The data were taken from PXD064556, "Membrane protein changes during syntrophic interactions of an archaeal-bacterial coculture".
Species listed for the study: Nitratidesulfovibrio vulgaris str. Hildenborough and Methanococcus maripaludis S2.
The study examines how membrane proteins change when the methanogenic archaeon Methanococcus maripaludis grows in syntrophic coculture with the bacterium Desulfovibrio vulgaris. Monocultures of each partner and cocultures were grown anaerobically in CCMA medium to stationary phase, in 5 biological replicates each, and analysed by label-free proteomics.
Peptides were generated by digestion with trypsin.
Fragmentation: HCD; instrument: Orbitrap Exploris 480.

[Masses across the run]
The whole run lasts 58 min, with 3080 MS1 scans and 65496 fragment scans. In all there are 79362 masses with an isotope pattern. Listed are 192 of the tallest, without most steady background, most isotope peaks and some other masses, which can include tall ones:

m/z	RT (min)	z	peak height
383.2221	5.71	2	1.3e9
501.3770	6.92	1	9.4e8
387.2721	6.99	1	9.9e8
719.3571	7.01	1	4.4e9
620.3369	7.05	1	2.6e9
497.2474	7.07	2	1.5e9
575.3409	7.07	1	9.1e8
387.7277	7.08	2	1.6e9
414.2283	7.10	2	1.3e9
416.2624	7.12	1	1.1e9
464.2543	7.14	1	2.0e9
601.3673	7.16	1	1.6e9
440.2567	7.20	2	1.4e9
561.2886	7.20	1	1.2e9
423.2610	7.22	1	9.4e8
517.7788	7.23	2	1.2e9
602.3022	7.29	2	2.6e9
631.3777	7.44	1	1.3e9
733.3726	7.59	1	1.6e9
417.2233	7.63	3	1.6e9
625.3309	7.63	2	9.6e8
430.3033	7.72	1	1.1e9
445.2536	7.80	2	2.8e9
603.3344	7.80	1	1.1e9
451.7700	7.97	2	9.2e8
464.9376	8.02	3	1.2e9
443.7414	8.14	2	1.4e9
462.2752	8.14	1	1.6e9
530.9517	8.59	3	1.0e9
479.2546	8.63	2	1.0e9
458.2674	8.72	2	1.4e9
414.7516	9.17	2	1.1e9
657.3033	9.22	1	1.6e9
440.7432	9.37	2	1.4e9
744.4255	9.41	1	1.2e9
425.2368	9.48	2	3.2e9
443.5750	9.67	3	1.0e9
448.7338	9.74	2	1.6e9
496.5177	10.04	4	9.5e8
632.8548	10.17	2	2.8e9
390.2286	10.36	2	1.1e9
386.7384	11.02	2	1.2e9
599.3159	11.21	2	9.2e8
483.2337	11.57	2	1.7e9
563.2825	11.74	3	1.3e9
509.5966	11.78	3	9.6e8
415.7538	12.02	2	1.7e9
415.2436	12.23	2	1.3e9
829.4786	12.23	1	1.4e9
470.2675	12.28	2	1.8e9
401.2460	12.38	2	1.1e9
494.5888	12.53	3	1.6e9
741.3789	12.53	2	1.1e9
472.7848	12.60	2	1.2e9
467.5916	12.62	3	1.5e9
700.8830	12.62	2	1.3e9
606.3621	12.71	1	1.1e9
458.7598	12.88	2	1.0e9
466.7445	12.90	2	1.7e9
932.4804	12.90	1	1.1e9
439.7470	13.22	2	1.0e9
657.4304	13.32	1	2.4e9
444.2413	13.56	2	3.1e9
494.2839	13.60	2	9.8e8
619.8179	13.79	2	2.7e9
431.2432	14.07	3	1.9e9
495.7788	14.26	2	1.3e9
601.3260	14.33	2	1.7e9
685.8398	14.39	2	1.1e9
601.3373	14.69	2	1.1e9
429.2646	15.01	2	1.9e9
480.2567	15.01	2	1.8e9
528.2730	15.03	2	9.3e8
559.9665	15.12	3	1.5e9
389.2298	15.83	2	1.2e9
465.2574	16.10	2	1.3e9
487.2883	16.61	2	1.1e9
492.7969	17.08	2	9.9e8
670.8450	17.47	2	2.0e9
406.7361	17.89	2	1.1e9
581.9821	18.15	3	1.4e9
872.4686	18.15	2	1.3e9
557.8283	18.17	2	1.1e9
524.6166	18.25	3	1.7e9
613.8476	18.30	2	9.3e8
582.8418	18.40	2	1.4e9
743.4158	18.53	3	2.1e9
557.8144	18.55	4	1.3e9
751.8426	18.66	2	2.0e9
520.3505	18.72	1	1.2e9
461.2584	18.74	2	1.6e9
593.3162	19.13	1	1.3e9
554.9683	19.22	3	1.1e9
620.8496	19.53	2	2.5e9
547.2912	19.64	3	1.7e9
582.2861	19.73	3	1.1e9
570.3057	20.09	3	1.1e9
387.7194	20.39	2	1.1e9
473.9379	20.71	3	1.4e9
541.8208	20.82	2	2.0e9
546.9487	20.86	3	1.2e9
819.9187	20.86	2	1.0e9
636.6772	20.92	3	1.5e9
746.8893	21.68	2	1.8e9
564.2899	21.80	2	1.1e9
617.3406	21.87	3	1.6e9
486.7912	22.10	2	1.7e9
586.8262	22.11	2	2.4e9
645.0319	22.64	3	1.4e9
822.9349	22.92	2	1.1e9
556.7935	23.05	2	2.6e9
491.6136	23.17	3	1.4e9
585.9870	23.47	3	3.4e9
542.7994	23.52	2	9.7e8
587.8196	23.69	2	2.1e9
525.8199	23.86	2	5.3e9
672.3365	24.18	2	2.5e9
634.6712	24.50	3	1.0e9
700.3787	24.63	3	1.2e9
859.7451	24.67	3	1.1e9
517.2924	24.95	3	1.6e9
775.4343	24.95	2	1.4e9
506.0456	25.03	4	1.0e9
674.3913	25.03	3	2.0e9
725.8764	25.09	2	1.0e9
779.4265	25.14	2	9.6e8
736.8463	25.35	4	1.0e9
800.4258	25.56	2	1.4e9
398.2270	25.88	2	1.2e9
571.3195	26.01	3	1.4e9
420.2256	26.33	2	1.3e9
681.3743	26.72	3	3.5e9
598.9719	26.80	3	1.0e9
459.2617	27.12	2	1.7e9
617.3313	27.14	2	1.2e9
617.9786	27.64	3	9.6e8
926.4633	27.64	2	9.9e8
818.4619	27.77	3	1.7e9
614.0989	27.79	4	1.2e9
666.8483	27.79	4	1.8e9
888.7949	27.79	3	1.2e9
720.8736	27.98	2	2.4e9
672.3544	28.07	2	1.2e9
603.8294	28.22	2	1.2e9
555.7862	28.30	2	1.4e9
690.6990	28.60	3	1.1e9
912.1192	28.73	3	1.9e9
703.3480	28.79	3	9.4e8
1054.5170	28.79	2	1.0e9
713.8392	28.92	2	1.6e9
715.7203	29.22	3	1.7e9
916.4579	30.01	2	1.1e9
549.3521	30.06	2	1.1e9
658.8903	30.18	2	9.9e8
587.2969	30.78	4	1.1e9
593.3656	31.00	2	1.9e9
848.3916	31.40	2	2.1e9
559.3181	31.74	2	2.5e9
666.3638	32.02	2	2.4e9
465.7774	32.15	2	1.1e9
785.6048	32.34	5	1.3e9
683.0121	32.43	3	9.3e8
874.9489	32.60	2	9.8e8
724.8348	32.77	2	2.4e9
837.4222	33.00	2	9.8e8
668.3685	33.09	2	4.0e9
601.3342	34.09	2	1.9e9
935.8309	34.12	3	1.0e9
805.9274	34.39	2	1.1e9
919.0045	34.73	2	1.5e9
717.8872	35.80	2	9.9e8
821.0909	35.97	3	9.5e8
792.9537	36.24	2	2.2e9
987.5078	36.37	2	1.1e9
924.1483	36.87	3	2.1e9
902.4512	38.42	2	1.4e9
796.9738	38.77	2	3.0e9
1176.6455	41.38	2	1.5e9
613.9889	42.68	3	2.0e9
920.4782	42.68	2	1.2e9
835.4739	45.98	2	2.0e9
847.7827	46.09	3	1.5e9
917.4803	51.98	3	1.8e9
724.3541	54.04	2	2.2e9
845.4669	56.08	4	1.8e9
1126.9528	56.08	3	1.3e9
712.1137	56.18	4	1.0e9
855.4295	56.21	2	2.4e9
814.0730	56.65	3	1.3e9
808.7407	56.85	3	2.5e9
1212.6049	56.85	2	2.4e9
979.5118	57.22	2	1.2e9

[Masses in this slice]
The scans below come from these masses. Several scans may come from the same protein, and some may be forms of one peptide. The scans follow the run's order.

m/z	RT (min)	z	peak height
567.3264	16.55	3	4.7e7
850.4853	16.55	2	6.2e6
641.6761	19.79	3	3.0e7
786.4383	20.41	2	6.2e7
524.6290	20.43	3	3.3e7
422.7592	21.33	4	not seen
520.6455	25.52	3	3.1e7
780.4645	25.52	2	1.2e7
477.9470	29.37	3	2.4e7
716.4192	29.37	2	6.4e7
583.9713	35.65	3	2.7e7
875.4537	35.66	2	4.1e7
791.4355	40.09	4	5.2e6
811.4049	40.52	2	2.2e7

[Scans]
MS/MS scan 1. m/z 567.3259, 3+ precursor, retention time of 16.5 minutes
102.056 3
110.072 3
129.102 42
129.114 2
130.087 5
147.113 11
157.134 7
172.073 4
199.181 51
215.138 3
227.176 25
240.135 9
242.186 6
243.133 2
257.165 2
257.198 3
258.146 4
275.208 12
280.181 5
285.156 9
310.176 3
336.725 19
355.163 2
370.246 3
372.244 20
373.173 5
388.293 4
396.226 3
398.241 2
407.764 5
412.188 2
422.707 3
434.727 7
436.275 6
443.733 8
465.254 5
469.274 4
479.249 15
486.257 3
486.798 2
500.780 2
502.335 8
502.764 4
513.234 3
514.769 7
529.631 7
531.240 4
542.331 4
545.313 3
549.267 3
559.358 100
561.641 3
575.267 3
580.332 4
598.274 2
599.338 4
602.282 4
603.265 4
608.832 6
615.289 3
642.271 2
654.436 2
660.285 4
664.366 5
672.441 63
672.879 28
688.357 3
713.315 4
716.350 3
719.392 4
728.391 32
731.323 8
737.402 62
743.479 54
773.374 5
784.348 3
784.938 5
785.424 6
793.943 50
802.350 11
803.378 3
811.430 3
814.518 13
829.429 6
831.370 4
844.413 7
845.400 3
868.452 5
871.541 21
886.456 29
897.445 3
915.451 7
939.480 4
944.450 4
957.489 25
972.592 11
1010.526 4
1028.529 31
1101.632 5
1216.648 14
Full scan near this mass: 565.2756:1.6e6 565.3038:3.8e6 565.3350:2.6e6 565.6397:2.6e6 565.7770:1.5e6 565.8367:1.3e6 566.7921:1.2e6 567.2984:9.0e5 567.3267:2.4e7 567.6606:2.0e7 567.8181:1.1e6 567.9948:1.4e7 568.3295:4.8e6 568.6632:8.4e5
ID: ILEKDETGAALGNLKK 0.99
From: Phenylalanine--tRNA ligase alpha subunit (pheS, Q6LX56)
Identified fragments: 102.056 (E immonium); 129.102 (y1-18); 130.087 (y1-17); 147.113 (y1); 172.073 (internal GN); 199.181 (a2); 215.138 (internal LE-28); 227.176 (b2); 240.135 (internal EK-18); 242.186 (internal LK); 243.133 (internal LE); 257.198 (y2-18); 258.146 (internal EK); 275.208 (y2); 280.181 (y5^2); 285.156 (internal LGN); 336.725 (y6^2); 355.163 (internal EKD-18); 372.244 (y7^2); 373.173 (internal EKD); 388.293 (y3); 398.241 (internal LGNL); 407.764 (y8^2); 434.727 (b8-18^2); 436.275 (y9^2); 443.733 (b8^2); 479.249 (b9^2); 486.257 (internal LEKD); 486.798 (y10^2); 502.335 (y4); 514.769 (b10^2); 529.631 (y15^3); 542.331 (y5-17); 559.358 (y5); 599.338 (b5); 608.832 (y12^2); 664.366 (y13-17^2); 672.441 (y6); 672.879 (y13^2); 728.391 (b6); 737.402 (y14^2); 743.479 (y7); 784.938 (y15-18^2); 785.424 (y15-17^2); 793.943 (y15^2); 811.430 (b7-18); 814.518 (y8); 829.429 (b7); 868.452 (b8-18); 871.541 (y9); 886.456 (b8); 939.480 (b9-18); 957.489 (b9); 972.592 (y10); 1010.526 (b10-18); 1028.529 (b10); 1101.632 (y11); 1216.648 (y12)

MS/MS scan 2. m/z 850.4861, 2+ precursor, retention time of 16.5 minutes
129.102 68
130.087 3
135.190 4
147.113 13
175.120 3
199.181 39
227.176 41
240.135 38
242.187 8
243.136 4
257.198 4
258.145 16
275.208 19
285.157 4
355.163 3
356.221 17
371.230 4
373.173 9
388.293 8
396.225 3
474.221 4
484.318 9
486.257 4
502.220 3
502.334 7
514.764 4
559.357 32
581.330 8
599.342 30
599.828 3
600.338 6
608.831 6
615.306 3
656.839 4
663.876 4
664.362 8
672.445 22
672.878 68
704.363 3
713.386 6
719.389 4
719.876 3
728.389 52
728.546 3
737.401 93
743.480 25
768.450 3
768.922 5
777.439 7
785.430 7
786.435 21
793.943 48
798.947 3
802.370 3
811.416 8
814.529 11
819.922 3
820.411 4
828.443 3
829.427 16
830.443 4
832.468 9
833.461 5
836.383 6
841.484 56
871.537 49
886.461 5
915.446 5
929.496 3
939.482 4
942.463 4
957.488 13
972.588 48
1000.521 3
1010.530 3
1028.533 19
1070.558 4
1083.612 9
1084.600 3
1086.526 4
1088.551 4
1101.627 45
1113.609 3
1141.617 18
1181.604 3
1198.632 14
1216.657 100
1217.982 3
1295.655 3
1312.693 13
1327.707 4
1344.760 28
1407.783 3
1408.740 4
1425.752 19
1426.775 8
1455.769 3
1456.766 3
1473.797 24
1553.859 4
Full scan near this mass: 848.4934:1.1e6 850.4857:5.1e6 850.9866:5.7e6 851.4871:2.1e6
The same neutral mass as scan 1, in a different charge state and at about the same time. The peaks in common include scan 1's y9, y10, y11, y12, y12^2, y13^2, y14^2 and y15^2.
ID: ILEKDETGAALGNLKK 0.99
From: Phenylalanine--tRNA ligase alpha subunit (pheS, Q6LX56)
Identified fragments: 129.102 (y1-18); 130.087 (y1-17); 147.113 (y1); 199.181 (a2); 227.176 (b2); 240.135 (internal EK-18); 242.187 (internal LK); 243.136 (internal LE); 257.198 (y2-18); 258.145 (internal EK); 275.208 (y2); 285.157 (internal LGN); 355.163 (internal EKD-18); 356.221 (b3); 371.230 (internal LEK); 373.173 (internal EKD); 388.293 (y3); 474.221 (internal KDET); 484.318 (b4); 486.257 (internal LEKD); 502.220 (internal EKDE); 502.334 (y4); 514.764 (b10^2); 559.357 (y5); 581.330 (b5-18); 599.342 (b5); 599.828 (b12^2); 608.831 (y12^2); 656.839 (b13^2); 663.876 (y13-18^2); 664.362 (y13-17^2); 672.445 (y6); 672.878 (y13^2); 713.386 (b14^2); 728.389 (b6); 737.401 (y14^2); 743.480 (y7); 768.922 (b15-17^2); 777.439 (b15^2); 785.430 (y15-17^2); 793.943 (y15^2); 811.416 (b7-18); 814.529 (y8); 829.427 (b7); 841.484 (prec-18^2); 871.537 (y9); 886.461 (b8); 929.496 (a9); 939.482 (b9-18); 957.488 (b9); 972.588 (y10); 1010.530 (b10-18); 1028.533 (b10); 1083.612 (y11-18); 1084.600 (y11-17); 1101.627 (y11); 1141.617 (b11); 1181.604 (b12-17); 1198.632 (b12); 1216.657 (y12); 1295.655 (b13-17); 1312.693 (b13); 1327.707 (y13-17); 1344.760 (y13); 1408.740 (b14-17); 1425.752 (b14); 1455.769 (y14-18); 1456.766 (y14-17); 1473.797 (y14); 1553.859 (b15)

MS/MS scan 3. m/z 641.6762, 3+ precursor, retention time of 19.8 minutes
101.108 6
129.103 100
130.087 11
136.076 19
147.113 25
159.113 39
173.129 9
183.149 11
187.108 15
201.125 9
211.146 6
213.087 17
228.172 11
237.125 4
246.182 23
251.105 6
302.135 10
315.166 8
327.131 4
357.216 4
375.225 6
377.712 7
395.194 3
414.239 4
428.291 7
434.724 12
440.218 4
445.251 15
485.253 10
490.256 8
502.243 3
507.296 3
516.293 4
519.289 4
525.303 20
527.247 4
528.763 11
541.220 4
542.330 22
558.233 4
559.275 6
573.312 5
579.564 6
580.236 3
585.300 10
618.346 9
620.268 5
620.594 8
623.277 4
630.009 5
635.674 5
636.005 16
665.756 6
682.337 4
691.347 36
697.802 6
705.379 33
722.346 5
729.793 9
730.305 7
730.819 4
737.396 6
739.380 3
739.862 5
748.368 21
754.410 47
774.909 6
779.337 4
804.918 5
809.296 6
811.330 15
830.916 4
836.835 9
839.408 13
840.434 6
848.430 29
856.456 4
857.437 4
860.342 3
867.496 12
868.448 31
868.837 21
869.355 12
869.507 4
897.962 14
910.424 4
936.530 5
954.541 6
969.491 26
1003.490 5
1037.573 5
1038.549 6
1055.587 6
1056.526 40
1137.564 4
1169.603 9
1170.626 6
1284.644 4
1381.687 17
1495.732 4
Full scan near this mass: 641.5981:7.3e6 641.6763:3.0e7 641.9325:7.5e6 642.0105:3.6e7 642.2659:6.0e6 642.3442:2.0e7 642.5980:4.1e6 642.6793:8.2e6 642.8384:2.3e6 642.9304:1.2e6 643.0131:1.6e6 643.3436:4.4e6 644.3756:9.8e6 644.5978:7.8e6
ID: KVSINPDLSTYSKDEVK 0.99
From: Phenylalanine--tRNA ligase alpha subunit (pheS, Q6LX56)
Identified fragments: 101.108 (a1); 129.103 (y1-18); 130.087 (y1-17); 136.076 (Y immonium); 147.113 (y1); 159.113 (internal VS-28); 173.129 (internal SI-28); 187.108 (internal VS); 201.125 (internal SI); 211.146 (b2-17); 213.087 (internal PD); 228.172 (b2); 246.182 (y2); 251.105 (internal YS); 315.166 (internal SIN); 327.131 (internal NPD); 357.216 (y3-18); 375.225 (y3); 377.712 (b7^2); 414.239 (internal VSIN); 428.291 (b4); 434.724 (y7^2); 440.218 (internal INPD); 485.253 (y8^2); 490.256 (y4); 519.289 (b10-18^2); 525.303 (b5-17); 528.763 (y9^2); 542.330 (b5); 585.300 (y10^2); 618.346 (y5); 635.674 (prec-18^3); 636.005 (prec-17^3); 682.337 (y12-18^2); 691.347 (y12^2); 705.379 (y6); 737.396 (b7-17); 739.862 (y13-17^2); 748.368 (y13^2); 754.410 (b7); 774.909 (b14^2); 804.918 (y14^2); 830.916 (b15-17^2); 839.408 (b15^2); 848.430 (y15^2); 867.496 (b8); 868.448 (y7); 897.962 (y16^2); 936.530 (b9-18); 954.541 (b9); 969.491 (y8); 1037.573 (b10-18); 1038.549 (b10-17); 1055.587 (b10); 1056.526 (y9); 1169.603 (y10); 1284.644 (y11); 1381.687 (y12); 1495.732 (y13)

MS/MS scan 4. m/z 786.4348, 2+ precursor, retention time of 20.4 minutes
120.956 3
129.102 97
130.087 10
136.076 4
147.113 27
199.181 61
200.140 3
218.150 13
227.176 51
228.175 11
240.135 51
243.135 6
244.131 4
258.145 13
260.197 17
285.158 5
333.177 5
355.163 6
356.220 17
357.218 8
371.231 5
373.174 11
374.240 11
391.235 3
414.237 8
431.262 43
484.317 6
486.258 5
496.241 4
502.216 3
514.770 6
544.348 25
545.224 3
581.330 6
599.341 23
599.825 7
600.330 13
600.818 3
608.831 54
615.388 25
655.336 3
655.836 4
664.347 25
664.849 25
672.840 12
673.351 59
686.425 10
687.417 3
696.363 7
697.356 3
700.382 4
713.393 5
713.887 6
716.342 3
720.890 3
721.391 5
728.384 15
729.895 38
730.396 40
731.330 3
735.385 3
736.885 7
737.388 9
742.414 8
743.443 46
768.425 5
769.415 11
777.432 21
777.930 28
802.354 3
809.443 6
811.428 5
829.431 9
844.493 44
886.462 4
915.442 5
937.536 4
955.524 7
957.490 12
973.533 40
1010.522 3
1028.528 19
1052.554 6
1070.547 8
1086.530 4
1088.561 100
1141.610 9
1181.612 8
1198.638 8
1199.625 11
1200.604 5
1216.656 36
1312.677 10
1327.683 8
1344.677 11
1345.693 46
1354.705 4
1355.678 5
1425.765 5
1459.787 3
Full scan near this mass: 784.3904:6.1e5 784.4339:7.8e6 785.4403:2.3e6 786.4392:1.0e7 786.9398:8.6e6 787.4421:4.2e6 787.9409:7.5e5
Compared with scan 1, this peptide measures about 128.10 Da lighter. Shared peaks include that scan's b5, b6, b7, b8, b9, b10, b10^2 and y1. Shifted by that mass: that scan's y3 to 260.197 (y2 here), y4 to 374.240 (y3 here), y5 to 431.262 (y4 here), y6 to 544.348 (y5 here), y7 to 615.388 (y6 here).
ID: ILEKDETGAALGNLK 0.99
From: Phenylalanine--tRNA ligase alpha subunit (pheS, Q6LX56)
Identified fragments: 129.102 (y1-18); 130.087 (y1-17); 147.113 (y1); 199.181 (a2); 227.176 (b2); 240.135 (internal EK-18); 243.135 (internal LE); 244.131 (internal KD); 258.145 (internal EK); 260.197 (y2); 285.158 (internal LGN); 355.163 (internal EKD-18); 356.220 (b3); 357.218 (y3-17); 371.231 (internal LEK); 373.174 (internal EKD); 374.240 (y3); 414.237 (y4-17); 431.262 (y4); 484.317 (b4); 486.258 (internal LEKD); 502.216 (internal EKDE); 514.770 (b10^2); 544.348 (y5); 581.330 (b5-18); 599.341 (b5); 599.825 (b12^2); 608.831 (y12^2); 615.388 (y6); 664.347 (y13-18^2); 664.849 (y13-18^2+i); 673.351 (y13^2); 686.425 (y7); 720.890 (y14-18^2); 721.391 (y14-18^2+i); 728.384 (b6); 729.895 (y14^2); 730.396 (y14^2+i); 743.443 (y8); 777.432 (prec-18^2); 777.930 (prec-17^2); 811.428 (b7-18); 829.431 (b7); 844.493 (y9); 886.462 (b8); 955.524 (y10-18); 957.490 (b9); 973.533 (y10); 1010.522 (b10-18); 1028.528 (b10); 1070.547 (y11-18); 1088.561 (y11); 1141.610 (b11); 1181.612 (b12-17); 1198.638 (b12); 1199.625 (y12-17); 1216.656 (y12); 1312.677 (b13); 1327.683 (y13-18); 1345.693 (y13); 1425.765 (b14)
Likely co-fragmented peptide: VKYEDKISLYDAK (2+, m/z 786.42): 218.150 (y2); 333.177 (y3); 391.235 (b3); 496.241 (y4); 809.443 (y7); 937.536 (y8); 1344.677 (y11)

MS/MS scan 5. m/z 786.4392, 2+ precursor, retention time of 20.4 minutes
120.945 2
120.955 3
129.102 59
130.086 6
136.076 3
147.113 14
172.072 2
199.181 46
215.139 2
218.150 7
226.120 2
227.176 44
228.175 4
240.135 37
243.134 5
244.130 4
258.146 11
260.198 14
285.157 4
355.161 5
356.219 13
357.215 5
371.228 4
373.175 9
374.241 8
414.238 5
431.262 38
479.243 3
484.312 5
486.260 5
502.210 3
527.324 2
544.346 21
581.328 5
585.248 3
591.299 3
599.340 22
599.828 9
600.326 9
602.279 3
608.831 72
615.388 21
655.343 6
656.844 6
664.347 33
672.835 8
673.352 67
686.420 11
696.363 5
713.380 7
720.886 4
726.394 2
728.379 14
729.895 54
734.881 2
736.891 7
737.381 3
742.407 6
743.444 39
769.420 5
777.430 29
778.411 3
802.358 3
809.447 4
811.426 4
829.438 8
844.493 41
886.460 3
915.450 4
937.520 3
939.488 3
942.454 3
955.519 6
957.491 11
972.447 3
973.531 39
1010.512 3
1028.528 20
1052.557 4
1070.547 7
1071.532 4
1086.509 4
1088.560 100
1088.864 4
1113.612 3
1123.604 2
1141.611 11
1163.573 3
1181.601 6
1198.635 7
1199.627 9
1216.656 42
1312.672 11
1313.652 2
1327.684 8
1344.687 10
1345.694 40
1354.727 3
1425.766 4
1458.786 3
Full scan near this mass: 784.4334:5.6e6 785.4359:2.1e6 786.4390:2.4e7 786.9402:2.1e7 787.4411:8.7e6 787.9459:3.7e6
Same precursor as scan 4 and at about the same time. The peaks in common include that scan's y9, y10, y11, y12, y12^2, y13, y13^2 and y14^2.
ID: ILEKDETGAALGNLK 0.99
From: Phenylalanine--tRNA ligase alpha subunit (pheS, Q6LX56)
Identified fragments: 129.102 (y1-18); 130.086 (y1-17); 147.113 (y1); 172.072 (internal GN); 199.181 (a2); 215.139 (internal LE-28); 227.176 (b2); 240.135 (internal EK-18); 243.134 (internal LE); 244.130 (internal KD); 258.146 (internal EK); 260.198 (y2); 285.157 (internal LGN); 355.161 (internal EKD-18); 356.219 (b3); 357.215 (y3-17); 371.228 (internal LEK); 373.175 (internal EKD); 374.241 (y3); 414.238 (y4-17); 431.262 (y4); 479.243 (b9^2); 484.312 (b4); 486.260 (internal LEKD); 527.324 (y5-17); 544.346 (y5); 581.328 (b5-18); 599.340 (b5); 608.831 (y12^2); 615.388 (y6); 656.844 (b13^2); 664.347 (y13-18^2); 673.352 (y13^2); 686.420 (y7); 713.380 (b14^2); 720.886 (y14-18^2); 728.379 (b6); 729.895 (y14^2); 743.444 (y8); 777.430 (prec-18^2); 811.426 (b7-18); 829.438 (b7); 844.493 (y9); 886.460 (b8); 939.488 (b9-18); 955.519 (y10-18); 957.491 (b9); 973.531 (y10); 1010.512 (b10-18); 1028.528 (b10); 1070.547 (y11-18); 1071.532 (y11-17); 1088.560 (y11); 1113.612 (a11); 1123.604 (b11-18); 1141.611 (b11); 1181.601 (b12-17); 1198.635 (b12); 1199.627 (y12-17); 1216.656 (y12); 1312.672 (b13); 1327.684 (y13-18); 1345.694 (y13); 1425.766 (b14); 1458.786 (y14)

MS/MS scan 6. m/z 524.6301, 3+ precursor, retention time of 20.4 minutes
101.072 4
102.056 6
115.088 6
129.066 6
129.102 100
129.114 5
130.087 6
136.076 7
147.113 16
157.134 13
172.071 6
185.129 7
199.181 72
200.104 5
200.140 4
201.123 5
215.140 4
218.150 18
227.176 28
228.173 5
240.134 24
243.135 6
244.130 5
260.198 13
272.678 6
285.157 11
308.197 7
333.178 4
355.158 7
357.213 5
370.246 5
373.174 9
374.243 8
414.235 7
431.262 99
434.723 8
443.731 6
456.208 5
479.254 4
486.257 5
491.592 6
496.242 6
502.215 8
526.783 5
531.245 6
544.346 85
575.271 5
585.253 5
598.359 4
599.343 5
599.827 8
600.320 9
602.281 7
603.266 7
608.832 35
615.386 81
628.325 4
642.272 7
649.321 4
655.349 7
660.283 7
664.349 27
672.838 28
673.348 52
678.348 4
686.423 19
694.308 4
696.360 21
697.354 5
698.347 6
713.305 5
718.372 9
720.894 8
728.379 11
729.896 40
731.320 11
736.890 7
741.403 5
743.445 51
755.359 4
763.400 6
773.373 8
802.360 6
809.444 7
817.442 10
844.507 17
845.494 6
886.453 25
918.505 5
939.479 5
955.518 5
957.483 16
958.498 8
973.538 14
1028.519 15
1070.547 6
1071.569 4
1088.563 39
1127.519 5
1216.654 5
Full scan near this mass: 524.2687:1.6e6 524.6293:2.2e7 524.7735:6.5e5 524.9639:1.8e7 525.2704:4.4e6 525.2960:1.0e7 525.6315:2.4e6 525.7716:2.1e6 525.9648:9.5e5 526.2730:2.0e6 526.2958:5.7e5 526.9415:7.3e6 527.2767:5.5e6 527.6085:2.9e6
Same neutral mass as scan 5, in a different charge state and at about the same time. Recurring here: that scan's y7, y8, y10, y11, y12, y12^2, y13^2 and y14^2.
ID: ILEKDETGAALGNLK 0.99
From: Phenylalanine--tRNA ligase alpha subunit (pheS, Q6LX56)
Identified fragments: 101.072 (internal GA-28); 102.056 (E immonium); 129.066 (internal GA); 129.102 (y1-18); 130.087 (y1-17); 147.113 (y1); 157.134 (internal AL-28); 172.071 (internal GN); 185.129 (internal AL); 199.181 (a2); 200.104 (internal GAA); 215.140 (internal LE-28); 227.176 (b2); 243.135 (internal LE); 244.130 (internal KD); 260.198 (y2); 272.678 (y5^2); 285.157 (internal LGN); 308.197 (y6^2); 357.213 (y3-17); 373.174 (internal EKD); 374.243 (y3); 414.235 (y4-17); 431.262 (y4); 434.723 (b8-18^2); 443.731 (b8^2); 479.254 (b9^2); 486.257 (internal LEKD); 502.215 (internal EKDE); 544.346 (y5); 598.359 (y6-17); 599.343 (b5); 599.827 (b12^2); 600.320 (y12-17^2); 608.832 (y12^2); 615.386 (y6); 664.349 (y13-18^2); 673.348 (y13^2); 686.423 (y7); 720.894 (y14-18^2); 728.379 (b6); 729.896 (y14^2); 743.445 (y8); 886.453 (b8); 939.479 (b9-18); 955.518 (y10-18); 957.483 (b9); 973.538 (y10); 1028.519 (b10); 1070.547 (y11-18); 1088.563 (y11); 1216.654 (y12)
Likely co-fragmented peptide: VKYEDKISLYDAK (3+, m/z 524.62): 218.150 (y2); 228.173 (b2); 333.178 (y3); 496.242 (y4); 696.360 (y6); 763.400 (b6); 809.444 (y7)

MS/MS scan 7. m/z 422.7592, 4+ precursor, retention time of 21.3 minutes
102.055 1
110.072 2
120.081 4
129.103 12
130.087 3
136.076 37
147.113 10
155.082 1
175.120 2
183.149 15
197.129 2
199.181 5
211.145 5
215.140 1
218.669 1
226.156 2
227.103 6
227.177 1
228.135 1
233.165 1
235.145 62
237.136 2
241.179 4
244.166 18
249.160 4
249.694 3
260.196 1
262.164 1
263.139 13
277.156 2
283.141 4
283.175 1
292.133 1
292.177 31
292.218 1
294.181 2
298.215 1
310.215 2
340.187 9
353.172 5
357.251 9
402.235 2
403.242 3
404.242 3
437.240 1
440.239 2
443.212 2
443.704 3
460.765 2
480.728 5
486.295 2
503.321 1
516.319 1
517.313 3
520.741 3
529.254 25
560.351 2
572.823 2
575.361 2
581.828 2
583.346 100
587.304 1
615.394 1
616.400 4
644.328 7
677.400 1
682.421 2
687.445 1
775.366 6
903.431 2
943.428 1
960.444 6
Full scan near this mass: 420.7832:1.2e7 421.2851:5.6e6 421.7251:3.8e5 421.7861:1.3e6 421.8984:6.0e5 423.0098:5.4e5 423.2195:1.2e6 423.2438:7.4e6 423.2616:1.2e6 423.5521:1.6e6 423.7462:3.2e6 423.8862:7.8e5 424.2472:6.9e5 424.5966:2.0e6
ID: KKGLVEIDKGNIVFK 0.90
From: Phenylalanine--tRNA ligase alpha subunit (pheS, Q6LX56)
Identified fragments: 102.055 (E immonium); 120.081 (F immonium); 129.103 (b2^2); 130.087 (y1-17); 147.113 (y1); 197.129 (y3^2); 277.156 (y2-17); 294.181 (y2); 460.765 (y8^2); 572.823 (y10-18^2); 581.828 (y10^2); 677.400 (y6)

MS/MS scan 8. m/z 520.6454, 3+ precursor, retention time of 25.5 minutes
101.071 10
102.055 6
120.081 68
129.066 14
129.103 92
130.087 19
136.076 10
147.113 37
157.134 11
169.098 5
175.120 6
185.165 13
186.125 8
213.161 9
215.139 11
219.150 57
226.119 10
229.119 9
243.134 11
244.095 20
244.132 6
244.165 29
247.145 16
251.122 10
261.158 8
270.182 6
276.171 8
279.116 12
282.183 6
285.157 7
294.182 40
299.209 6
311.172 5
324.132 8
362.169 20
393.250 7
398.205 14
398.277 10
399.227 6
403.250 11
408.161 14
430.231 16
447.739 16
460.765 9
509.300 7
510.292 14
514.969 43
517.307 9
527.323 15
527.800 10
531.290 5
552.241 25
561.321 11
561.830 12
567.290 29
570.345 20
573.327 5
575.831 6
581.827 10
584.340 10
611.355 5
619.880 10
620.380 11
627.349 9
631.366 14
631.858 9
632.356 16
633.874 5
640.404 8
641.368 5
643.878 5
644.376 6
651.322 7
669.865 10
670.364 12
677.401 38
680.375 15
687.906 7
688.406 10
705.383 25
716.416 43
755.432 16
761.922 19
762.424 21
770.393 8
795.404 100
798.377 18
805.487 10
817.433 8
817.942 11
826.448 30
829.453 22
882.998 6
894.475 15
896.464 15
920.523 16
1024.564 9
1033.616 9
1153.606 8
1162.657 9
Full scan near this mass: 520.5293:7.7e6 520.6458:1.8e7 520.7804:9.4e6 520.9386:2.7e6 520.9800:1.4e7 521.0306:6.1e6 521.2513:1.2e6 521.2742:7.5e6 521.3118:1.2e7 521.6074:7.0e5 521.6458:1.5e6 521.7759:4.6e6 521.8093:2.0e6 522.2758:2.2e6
Compared with scan 7, the neutral mass is about 128.09 Da lighter. Recurring here: scan 7's y1, y2, y6, y8^2 and y10^2.
ID: KGLVEIDKGNIVFK 0.99
From: Phenylalanine--tRNA ligase alpha subunit (pheS, Q6LX56)
Identified fragments: 102.055 (E immonium); 120.081 (F immonium); 129.103 (y1-18); 130.087 (y1-17); 147.113 (y1); 169.098 (b2-17); 186.125 (b2); 270.182 (internal GLV); 276.171 (y2-18); 282.183 (b3-17); 285.157 (internal GNI); 294.182 (y2); 299.209 (b3); 393.250 (y3); 398.277 (b4); 399.227 (internal GLVE); 403.250 (y7^2); 460.765 (y8^2); 510.292 (b5-17); 514.969 (prec-17^3); 517.307 (y9^2); 527.323 (b5); 527.800 (b10^2); 575.831 (b11-17^2); 581.827 (y10^2); 584.340 (b11^2); 620.380 (y5); 631.366 (y11^2); 633.874 (b12^2); 640.404 (b6); 677.401 (y6); 687.906 (y12^2); 688.406 (y12^2+i); 716.416 (y13^2); 755.432 (b7); 920.523 (y8); 1033.616 (y9); 1162.657 (y10)
Likely co-fragmented peptide: AGDAIEIAGKEKTYATVWR (4+, m/z 520.53): 129.066 (b2); 175.120 (y1); 244.095 (b3); 632.356 (y5); 896.464 (y7); 1024.564 (y8); 1153.606 (y9)

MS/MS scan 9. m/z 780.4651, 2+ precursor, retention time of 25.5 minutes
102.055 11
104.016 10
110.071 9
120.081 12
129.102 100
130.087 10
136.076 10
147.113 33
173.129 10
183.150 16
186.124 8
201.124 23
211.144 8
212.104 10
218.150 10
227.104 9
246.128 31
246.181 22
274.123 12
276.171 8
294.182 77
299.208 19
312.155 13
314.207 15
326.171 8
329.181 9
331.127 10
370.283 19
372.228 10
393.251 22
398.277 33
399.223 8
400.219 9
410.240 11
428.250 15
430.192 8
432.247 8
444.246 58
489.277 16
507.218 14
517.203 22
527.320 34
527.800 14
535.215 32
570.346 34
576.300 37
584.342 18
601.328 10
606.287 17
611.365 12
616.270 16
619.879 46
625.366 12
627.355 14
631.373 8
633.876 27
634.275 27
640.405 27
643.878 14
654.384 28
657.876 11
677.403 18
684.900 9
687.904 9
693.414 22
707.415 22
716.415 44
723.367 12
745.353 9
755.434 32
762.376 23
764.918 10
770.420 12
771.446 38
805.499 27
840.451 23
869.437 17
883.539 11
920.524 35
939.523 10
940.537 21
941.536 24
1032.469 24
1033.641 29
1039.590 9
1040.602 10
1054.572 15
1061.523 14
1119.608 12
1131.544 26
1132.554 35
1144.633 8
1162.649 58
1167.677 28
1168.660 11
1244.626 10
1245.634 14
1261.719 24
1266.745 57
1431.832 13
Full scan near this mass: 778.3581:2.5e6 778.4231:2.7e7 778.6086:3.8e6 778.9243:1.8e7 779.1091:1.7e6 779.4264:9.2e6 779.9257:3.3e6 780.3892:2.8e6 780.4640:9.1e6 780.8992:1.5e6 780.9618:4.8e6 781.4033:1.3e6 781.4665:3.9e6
The same neutral mass as scan 8, in a different charge state and at about the same time. Recurring here: that scan's y1, y2, y3, y6, y8, y10, y12^2 and y13^2.
ID: KGLVEIDKGNIVFK 0.99
From: Phenylalanine--tRNA ligase alpha subunit (pheS, Q6LX56)
Identified fragments: 102.055 (E immonium); 120.081 (F immonium); 129.102 (y1-18); 130.087 (y1-17); 147.113 (y1); 186.124 (b2); 276.171 (y2-18); 294.182 (y2); 299.208 (b3); 370.283 (a4); 393.251 (y3); 398.277 (b4); 399.223 (internal GLVE); 527.320 (b5); 527.800 (b10^2); 584.342 (b11^2); 625.366 (b12-17^2); 633.876 (b12^2); 640.405 (b6); 677.403 (y6); 687.904 (y12^2); 707.415 (b13^2); 716.415 (y13^2); 755.434 (b7); 805.499 (y7); 920.524 (y8); 1144.633 (y10-18); 1162.649 (y10); 1167.677 (b11); 1261.719 (y11); 1266.745 (b12); 1431.832 (y13)

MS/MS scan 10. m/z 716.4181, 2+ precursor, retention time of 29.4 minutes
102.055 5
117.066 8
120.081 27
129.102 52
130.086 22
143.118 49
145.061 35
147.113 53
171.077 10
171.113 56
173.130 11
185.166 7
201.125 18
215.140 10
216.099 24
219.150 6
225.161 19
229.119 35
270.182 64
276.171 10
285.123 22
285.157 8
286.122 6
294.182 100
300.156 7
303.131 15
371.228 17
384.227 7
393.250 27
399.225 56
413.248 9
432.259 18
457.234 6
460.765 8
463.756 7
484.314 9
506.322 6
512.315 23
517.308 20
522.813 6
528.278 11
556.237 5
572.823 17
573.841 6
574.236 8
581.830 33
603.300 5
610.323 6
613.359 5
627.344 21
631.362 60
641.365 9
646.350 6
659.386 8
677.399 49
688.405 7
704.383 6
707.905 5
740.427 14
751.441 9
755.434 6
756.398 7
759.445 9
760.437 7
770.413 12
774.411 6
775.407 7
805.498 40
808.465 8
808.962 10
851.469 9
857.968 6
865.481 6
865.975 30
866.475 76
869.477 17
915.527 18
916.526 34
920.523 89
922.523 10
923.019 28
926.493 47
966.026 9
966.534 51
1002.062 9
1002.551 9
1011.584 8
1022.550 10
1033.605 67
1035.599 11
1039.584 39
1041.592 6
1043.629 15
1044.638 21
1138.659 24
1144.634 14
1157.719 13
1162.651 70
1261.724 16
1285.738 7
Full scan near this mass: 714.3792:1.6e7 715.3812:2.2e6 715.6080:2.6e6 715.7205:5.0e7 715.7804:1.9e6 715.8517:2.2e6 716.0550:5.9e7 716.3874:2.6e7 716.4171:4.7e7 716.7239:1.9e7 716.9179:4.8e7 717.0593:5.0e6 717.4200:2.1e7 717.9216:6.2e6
Relative to scan 8, this peptide measures about 128.09 Da lighter. Shared peaks include scan 8's y6, y8, y8^2, y9, y9^2, y10, y10^2 and y11^2. Moved by the same mass: that scan's b3 to 171.113 (b2 here), b4 to 270.182 (b3 here), b5 to 399.225 (b4 here), b6 to 512.315 (b5 here), b7 to 627.344 (b6 here).
ID: GLVEIDKGNIVFK 0.99
From: Phenylalanine--tRNA ligase alpha subunit (pheS, Q6LX56)
Identified fragments: 102.055 (E immonium); 120.081 (F immonium); 129.102 (y1-18); 130.086 (y1-17); 143.118 (a2); 147.113 (y1); 171.113 (b2); 201.125 (internal VE-28); 229.119 (internal VE); 270.182 (b3); 276.171 (y2-18); 285.157 (internal GNI); 294.182 (y2); 371.228 (a4); 384.227 (internal GNIV); 393.250 (y3); 399.225 (b4); 457.234 (internal VEID); 460.765 (y8^2); 463.756 (b9^2); 484.314 (a5); 512.315 (b5); 517.308 (y9^2); 572.823 (y10-18^2); 581.830 (y10^2); 627.344 (b6); 631.362 (y11^2); 677.399 (y6); 707.905 (prec-17^2); 755.434 (b7); 805.498 (y7); 920.523 (y8); 926.493 (b9); 1011.584 (a10); 1022.550 (b10-17); 1033.605 (y9); 1039.584 (b10); 1138.659 (b11); 1144.634 (y10-18); 1162.651 (y10); 1261.724 (y11); 1285.738 (b12)
Likely co-fragmented peptide: SGASIDDTELIKGVLVDKER (3+, m/z 715.72): 145.061 (b2); 216.099 (b3); 303.131 (b4); 432.259 (y3); 646.350 (y5); 915.527 (y8); 1043.629 (y9)

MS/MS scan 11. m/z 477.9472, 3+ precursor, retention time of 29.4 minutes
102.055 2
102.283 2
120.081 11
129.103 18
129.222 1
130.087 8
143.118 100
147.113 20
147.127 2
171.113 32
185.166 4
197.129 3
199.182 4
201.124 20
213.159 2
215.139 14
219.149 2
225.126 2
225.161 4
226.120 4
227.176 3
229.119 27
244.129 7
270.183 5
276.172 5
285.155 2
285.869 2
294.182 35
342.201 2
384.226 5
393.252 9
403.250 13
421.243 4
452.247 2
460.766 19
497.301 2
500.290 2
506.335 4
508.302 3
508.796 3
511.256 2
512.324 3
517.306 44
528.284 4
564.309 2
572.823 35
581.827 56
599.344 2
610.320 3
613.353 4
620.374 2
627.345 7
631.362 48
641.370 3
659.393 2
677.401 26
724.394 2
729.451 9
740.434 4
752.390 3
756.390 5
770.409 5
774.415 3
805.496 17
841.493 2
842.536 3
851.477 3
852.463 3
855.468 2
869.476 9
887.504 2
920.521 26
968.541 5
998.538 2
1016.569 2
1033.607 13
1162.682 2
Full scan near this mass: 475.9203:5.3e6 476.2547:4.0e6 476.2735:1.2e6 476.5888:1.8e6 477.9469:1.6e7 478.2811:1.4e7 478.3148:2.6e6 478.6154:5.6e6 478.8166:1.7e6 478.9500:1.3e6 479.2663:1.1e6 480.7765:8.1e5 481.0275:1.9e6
Same neutral mass as scan 10, in a different charge state and at about the same time. Shared peaks include scan 10's y6, y7, y8, y8^2, y9, y9^2, y10^2 and y11^2.
ID: GLVEIDKGNIVFK 0.99
From: Phenylalanine--tRNA ligase alpha subunit (pheS, Q6LX56)
Identified fragments: 102.055 (E immonium); 120.081 (F immonium); 129.103 (y1-18); 130.087 (y1-17); 143.118 (a2); 147.113 (y1); 171.113 (b2); 185.166 (internal LV-28); 197.129 (y3^2); 201.124 (internal VE-28); 213.159 (internal LV); 229.119 (internal VE); 244.129 (internal DK); 270.183 (b3); 276.172 (y2-18); 285.155 (internal GNI); 294.182 (y2); 342.201 (internal LVE); 384.226 (internal GNIV); 393.252 (y3); 403.250 (y7^2); 421.243 (y11^3); 452.247 (y8-17^2); 460.766 (y8^2); 506.335 (y4); 508.302 (y9-18^2); 508.796 (y9-17^2); 517.306 (y9^2); 572.823 (y10-18^2); 581.827 (y10^2); 620.374 (y5); 631.362 (y11^2); 677.401 (y6); 805.496 (y7); 920.521 (y8); 1016.569 (y9-17); 1033.607 (y9)

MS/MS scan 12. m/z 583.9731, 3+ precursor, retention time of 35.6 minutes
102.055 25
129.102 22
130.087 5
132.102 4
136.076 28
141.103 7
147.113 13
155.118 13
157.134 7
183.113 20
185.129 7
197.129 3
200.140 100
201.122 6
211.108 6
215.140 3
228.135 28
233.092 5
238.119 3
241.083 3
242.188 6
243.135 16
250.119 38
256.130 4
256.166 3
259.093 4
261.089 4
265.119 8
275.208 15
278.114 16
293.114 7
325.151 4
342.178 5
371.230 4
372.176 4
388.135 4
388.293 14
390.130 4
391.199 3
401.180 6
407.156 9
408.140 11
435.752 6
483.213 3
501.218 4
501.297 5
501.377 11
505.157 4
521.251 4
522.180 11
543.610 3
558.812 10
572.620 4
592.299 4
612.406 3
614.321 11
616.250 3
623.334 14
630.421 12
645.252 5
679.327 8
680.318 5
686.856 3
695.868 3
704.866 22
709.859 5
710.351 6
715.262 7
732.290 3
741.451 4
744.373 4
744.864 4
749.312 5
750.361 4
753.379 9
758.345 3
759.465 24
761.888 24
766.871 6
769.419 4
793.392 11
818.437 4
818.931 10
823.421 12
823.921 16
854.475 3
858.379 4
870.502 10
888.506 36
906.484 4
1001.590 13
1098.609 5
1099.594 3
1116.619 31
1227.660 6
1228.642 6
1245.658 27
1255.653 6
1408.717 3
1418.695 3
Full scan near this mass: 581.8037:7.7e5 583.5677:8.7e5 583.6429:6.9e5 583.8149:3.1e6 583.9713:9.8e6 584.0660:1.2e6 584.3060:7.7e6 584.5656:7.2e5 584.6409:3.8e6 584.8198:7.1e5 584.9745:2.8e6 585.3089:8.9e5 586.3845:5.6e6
ID: NLNYEDIEEEILKK 0.99
From: Phenylalanine--tRNA ligase alpha subunit (pheS, Q6LX56)
Identified fragments: 102.055 (E immonium); 129.102 (y1-18); 130.087 (y1-17); 136.076 (Y immonium); 147.113 (y1); 200.140 (a2); 211.108 (b2-17); 215.140 (internal IE-28); 228.135 (b2); 241.083 (internal EE-18); 242.188 (internal LK); 243.135 (internal IE); 250.119 (internal NY-28); 259.093 (internal EE); 265.119 (internal YE-28); 275.208 (y2); 278.114 (internal NY); 293.114 (internal YE); 325.151 (b3-17); 342.178 (b3); 371.230 (y6-18^2); 372.176 (internal IEE); 388.135 (internal EEE); 388.293 (y3); 390.130 (internal YED-18); 391.199 (internal LNY); 407.156 (internal NYE); 408.140 (internal YED); 435.752 (y7-18^2); 501.218 (internal IEEE); 501.297 (y8^2); 501.377 (y4); 522.180 (internal NYED); 558.812 (y9^2); 612.406 (y5-18); 623.334 (y10^2); 630.421 (y5); 704.866 (y11^2); 732.290 (b6-17); 741.451 (y6-18); 749.312 (b6); 753.379 (y12-17^2); 759.465 (y6); 761.888 (y12^2); 793.392 (b13-18^2); 818.437 (y13^2); 870.502 (y7-18); 888.506 (y7); 1001.590 (y8); 1098.609 (y9-18); 1099.594 (y9-17); 1116.619 (y9); 1227.660 (y10-18); 1228.642 (y10-17); 1245.658 (y10); 1408.717 (y11)
Likely co-fragmented peptide: LAAIEEGKKIISEAEASAESSAK (4+, m/z 583.82): 185.129 (b2); 256.166 (b3); 592.299 (y6); 679.327 (y7); 750.361 (y8)

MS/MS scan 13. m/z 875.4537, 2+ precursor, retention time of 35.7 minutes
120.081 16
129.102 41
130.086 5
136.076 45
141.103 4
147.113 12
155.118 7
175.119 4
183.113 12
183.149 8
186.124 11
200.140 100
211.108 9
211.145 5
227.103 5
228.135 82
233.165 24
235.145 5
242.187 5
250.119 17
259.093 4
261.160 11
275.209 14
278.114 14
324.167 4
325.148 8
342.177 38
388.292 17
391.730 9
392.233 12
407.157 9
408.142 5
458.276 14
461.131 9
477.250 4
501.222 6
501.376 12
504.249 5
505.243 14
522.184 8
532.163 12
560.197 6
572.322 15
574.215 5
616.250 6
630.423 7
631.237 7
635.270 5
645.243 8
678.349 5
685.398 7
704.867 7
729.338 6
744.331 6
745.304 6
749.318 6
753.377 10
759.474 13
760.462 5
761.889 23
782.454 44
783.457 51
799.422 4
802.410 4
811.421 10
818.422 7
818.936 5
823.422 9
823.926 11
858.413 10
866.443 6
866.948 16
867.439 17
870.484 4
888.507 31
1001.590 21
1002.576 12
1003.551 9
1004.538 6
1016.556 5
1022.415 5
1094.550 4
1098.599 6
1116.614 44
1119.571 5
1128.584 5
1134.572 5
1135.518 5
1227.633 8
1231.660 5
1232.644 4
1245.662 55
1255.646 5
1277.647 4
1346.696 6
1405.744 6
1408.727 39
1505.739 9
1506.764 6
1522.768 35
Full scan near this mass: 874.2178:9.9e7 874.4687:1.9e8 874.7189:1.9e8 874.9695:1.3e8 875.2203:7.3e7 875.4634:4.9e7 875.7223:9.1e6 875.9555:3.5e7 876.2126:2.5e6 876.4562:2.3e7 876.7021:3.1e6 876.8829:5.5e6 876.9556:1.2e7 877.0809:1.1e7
The same neutral mass as scan 12, at another charge and at about the same time. Recurring here: scan 12's y7, y8, y9, y10, y11, y11^2, y12^2 and y13^2.
ID: NLNYEDIEEEILKK 0.99
From: Phenylalanine--tRNA ligase alpha subunit (pheS, Q6LX56)
Identified fragments: 129.102 (y1-18); 130.086 (y1-17); 136.076 (Y immonium); 147.113 (y1); 200.140 (a2); 211.108 (b2-17); 228.135 (b2); 242.187 (internal LK); 250.119 (internal NY-28); 259.093 (internal EE); 275.209 (y2); 278.114 (internal NY); 324.167 (b3-18); 325.148 (b3-17); 342.177 (b3); 388.292 (y3); 407.157 (internal NYE); 408.142 (internal YED); 477.250 (a4); 501.222 (internal IEEE); 501.376 (y4); 505.243 (b4); 522.184 (internal NYED); 630.423 (y5); 704.867 (y11^2); 749.318 (b6); 753.377 (y12-17^2); 759.474 (y6); 761.889 (y12^2); 802.410 (b13^2); 818.422 (y13^2); 866.443 (prec-18^2); 866.948 (prec-17^2); 870.484 (y7-18); 888.507 (y7); 1001.590 (y8); 1098.599 (y9-18); 1116.614 (y9); 1245.662 (y10); 1408.727 (y11); 1505.739 (y12-17); 1522.768 (y12)

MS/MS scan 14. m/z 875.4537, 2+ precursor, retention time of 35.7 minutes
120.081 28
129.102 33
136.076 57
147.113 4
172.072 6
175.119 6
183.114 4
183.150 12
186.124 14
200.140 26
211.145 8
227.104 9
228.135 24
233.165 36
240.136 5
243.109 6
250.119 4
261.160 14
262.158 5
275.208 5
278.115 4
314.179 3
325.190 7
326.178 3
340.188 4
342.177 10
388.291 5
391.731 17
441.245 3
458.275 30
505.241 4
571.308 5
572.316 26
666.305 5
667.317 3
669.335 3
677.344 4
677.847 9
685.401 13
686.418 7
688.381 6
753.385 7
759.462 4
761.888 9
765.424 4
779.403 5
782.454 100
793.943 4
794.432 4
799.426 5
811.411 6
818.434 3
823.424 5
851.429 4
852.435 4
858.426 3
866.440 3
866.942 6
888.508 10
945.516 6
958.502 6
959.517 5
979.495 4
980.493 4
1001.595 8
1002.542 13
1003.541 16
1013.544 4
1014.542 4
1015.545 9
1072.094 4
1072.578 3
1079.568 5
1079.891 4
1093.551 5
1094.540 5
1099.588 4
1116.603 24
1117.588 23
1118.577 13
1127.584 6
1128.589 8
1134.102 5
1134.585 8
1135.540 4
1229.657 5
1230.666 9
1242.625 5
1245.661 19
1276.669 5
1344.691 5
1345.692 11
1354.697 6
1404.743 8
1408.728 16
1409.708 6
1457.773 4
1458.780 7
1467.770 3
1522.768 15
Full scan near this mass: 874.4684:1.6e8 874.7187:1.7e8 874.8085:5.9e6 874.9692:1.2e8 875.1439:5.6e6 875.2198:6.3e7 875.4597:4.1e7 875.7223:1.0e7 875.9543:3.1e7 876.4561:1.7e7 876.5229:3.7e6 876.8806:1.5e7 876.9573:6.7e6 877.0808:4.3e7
Same precursor as scan 13 and at about the same time. Shared peaks include that scan's y6, y7, y8, y10, y11, y12, y12^2 and y13^2.
ID: NLNYEDIEEEILKK 0.99
From: Phenylalanine--tRNA ligase alpha subunit (pheS, Q6LX56)
Identified fragments: 129.102 (y1-18); 136.076 (Y immonium); 147.113 (y1); 200.140 (a2); 228.135 (b2); 275.208 (y2); 314.179 (a3); 342.177 (b3); 388.291 (y3); 505.241 (b4); 759.462 (y6); 761.888 (y12^2); 818.434 (y13^2); 866.440 (prec-18^2); 866.942 (prec-17^2); 888.508 (y7); 1001.595 (y8); 1099.588 (y9-17); 1245.661 (y10); 1408.728 (y11); 1522.768 (y12)
Likely co-fragmented peptide: IFNGAGKPLDGGPEIIAEEKLDINGYPLNPVSR (4+, m/z 874.22): 175.119 (y1); 261.160 (b2); 458.275 (y4); 572.316 (y5); 685.401 (y6); 688.381 (b7); 782.454 (y7); 945.516 (y8); 1002.542 (y9); 1013.544 (b10); 1127.584 (b12); 1344.691 (y12); 1457.773 (y13)

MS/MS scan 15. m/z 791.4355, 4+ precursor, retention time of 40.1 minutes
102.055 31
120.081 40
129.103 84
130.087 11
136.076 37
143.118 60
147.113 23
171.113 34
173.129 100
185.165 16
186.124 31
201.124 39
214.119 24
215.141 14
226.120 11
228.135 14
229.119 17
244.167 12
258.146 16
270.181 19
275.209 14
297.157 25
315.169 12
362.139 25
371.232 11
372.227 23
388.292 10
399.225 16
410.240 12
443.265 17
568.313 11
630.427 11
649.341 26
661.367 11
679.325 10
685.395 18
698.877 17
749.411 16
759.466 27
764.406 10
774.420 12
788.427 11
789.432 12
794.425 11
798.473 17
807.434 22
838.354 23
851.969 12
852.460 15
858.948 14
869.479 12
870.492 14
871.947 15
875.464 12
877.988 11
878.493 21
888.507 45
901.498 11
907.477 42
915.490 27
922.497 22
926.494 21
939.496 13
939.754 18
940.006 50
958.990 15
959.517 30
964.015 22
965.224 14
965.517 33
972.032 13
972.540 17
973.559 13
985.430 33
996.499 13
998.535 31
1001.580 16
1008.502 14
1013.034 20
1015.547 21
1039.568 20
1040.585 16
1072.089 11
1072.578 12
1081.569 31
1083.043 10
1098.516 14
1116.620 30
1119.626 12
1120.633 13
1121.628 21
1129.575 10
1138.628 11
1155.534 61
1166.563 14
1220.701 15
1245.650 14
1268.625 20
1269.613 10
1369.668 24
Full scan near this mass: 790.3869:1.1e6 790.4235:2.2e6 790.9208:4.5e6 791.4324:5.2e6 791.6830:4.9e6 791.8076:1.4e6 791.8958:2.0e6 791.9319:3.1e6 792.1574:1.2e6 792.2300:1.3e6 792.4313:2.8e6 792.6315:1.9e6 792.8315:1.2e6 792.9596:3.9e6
Against scan 12, the neutral mass is about 1412.82 Da heavier. The peaks in common include that scan's y2, y3, y5, y6, y7, y8, y9 and y10.
ID: GLVEIDKGNIVFKNLNYEDIEEEILKK 0.99
From: Phenylalanine--tRNA ligase alpha subunit (pheS, Q6LX56)
Identified fragments: 102.055 (E immonium); 120.081 (F immonium); 129.103 (y1-18); 130.087 (y1-17); 136.076 (Y immonium); 143.118 (a2); 147.113 (y1); 171.113 (b2); 270.181 (b3); 275.209 (y2); 371.232 (y6-18^2); 388.292 (y3); 399.225 (b4); 630.427 (y5); 759.466 (y6); 869.479 (b16-17^2); 870.492 (y7-18); 875.464 (y14^2); 877.988 (b16^2); 878.493 (b16^2+i); 888.507 (y7); 926.494 (b9); 939.496 (y15^2); 959.517 (b17^2); 1001.580 (y8); 1013.034 (y16^2); 1015.547 (b18-17^2); 1039.568 (b10); 1081.569 (b19^2); 1116.620 (y9); 1120.633 (b11-18); 1121.628 (b11-17); 1129.575 (b20-17^2); 1138.628 (b11); 1245.650 (y10)
Likely co-fragmented peptide: NVTIGLFGDFEDAGK (2+, m/z 791.89): 214.119 (b2); 315.169 (b3); 838.354 (y8); 985.430 (y9); 1098.516 (y10); 1155.534 (y11); 1268.625 (y12); 1369.668 (y13)

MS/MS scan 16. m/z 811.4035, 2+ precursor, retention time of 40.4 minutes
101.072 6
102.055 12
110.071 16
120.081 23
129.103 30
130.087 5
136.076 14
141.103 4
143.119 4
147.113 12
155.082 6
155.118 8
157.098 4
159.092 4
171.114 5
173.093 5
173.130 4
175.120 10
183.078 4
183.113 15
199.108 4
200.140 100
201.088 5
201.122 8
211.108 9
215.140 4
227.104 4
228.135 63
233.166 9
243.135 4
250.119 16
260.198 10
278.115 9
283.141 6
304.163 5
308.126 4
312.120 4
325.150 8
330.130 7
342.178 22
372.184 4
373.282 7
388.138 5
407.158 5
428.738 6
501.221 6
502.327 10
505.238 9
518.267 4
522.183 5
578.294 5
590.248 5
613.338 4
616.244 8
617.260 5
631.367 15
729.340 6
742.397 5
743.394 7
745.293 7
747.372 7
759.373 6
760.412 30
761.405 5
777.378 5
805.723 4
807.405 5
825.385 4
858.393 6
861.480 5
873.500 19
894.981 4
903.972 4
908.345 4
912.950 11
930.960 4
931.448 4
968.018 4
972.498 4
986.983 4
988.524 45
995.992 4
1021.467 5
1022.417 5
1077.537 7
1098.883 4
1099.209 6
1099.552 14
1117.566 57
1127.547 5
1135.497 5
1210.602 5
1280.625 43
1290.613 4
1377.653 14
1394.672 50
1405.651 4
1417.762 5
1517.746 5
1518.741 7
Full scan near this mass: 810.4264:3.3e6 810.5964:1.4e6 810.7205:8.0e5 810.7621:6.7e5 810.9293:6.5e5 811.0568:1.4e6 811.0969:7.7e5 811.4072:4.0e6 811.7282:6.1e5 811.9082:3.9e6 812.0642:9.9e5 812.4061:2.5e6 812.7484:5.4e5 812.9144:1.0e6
Against scan 13, this peptide measures about 128.10 Da lighter. The peaks in common include that scan's b2, b3, b4 and y1. Shifted by that mass: that scan's y3 to 260.198 (y2 here), y4 to 373.282 (y3 here), y5 to 502.327 (y4 here), y6 to 631.367 (y5 here), y7 to 760.412 (y6 here).
ID: NLNYEDIEEEILK 0.99
From: Phenylalanine--tRNA ligase alpha subunit (pheS, Q6LX56)
Identified fragments: 102.055 (E immonium); 129.103 (y1-18); 130.087 (y1-17); 136.076 (Y immonium); 147.113 (y1); 200.140 (a2); 211.108 (b2-17); 215.140 (internal IE-28); 228.135 (b2); 243.135 (internal IE); 250.119 (internal NY-28); 260.198 (y2); 278.115 (internal NY); 325.150 (b3-17); 342.178 (b3); 373.282 (y3); 388.138 (internal EEE); 407.158 (internal NYE); 428.738 (y7-17^2); 501.221 (internal IEEE); 502.327 (y4); 505.238 (b4); 522.183 (internal NYED); 617.260 (b5-17); 631.367 (y5); 742.397 (y6-18); 760.412 (y6); 873.500 (y7); 988.524 (y8); 1099.552 (y9-18); 1117.566 (y9); 1280.625 (y10); 1377.653 (y11-17); 1394.672 (y11)

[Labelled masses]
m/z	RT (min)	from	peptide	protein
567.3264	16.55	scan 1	ILEKDETGAALGNLKK	pheS
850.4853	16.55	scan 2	ILEKDETGAALGNLKK	pheS
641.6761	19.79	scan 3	KVSINPDLSTYSKDEVK	pheS
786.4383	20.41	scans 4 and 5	ILEKDETGAALGNLK	pheS
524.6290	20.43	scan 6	ILEKDETGAALGNLK	pheS
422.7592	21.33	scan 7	KKGLVEIDKGNIVFK	pheS
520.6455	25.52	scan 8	KGLVEIDKGNIVFK	pheS
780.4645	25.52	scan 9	KGLVEIDKGNIVFK	pheS
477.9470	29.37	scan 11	GLVEIDKGNIVFK	pheS
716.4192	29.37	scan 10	GLVEIDKGNIVFK	pheS
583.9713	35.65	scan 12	NLNYEDIEEEILKK	pheS
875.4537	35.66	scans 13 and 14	NLNYEDIEEEILKK	pheS
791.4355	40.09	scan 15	GLVEIDKGNIVFKNLNYEDIEEEILKK	pheS
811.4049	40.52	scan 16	NLNYEDIEEEILK	pheS

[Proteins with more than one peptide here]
- Scans 1, 2, 3, 4, 5, 6, 7, 8, 9, 10, 11, 12, 13, 14, 15 and 16: 9 peptides of Phenylalanine--tRNA ligase alpha subunit (pheS, Q6LX56). These scans cover residues 98-157 of its 500 residues.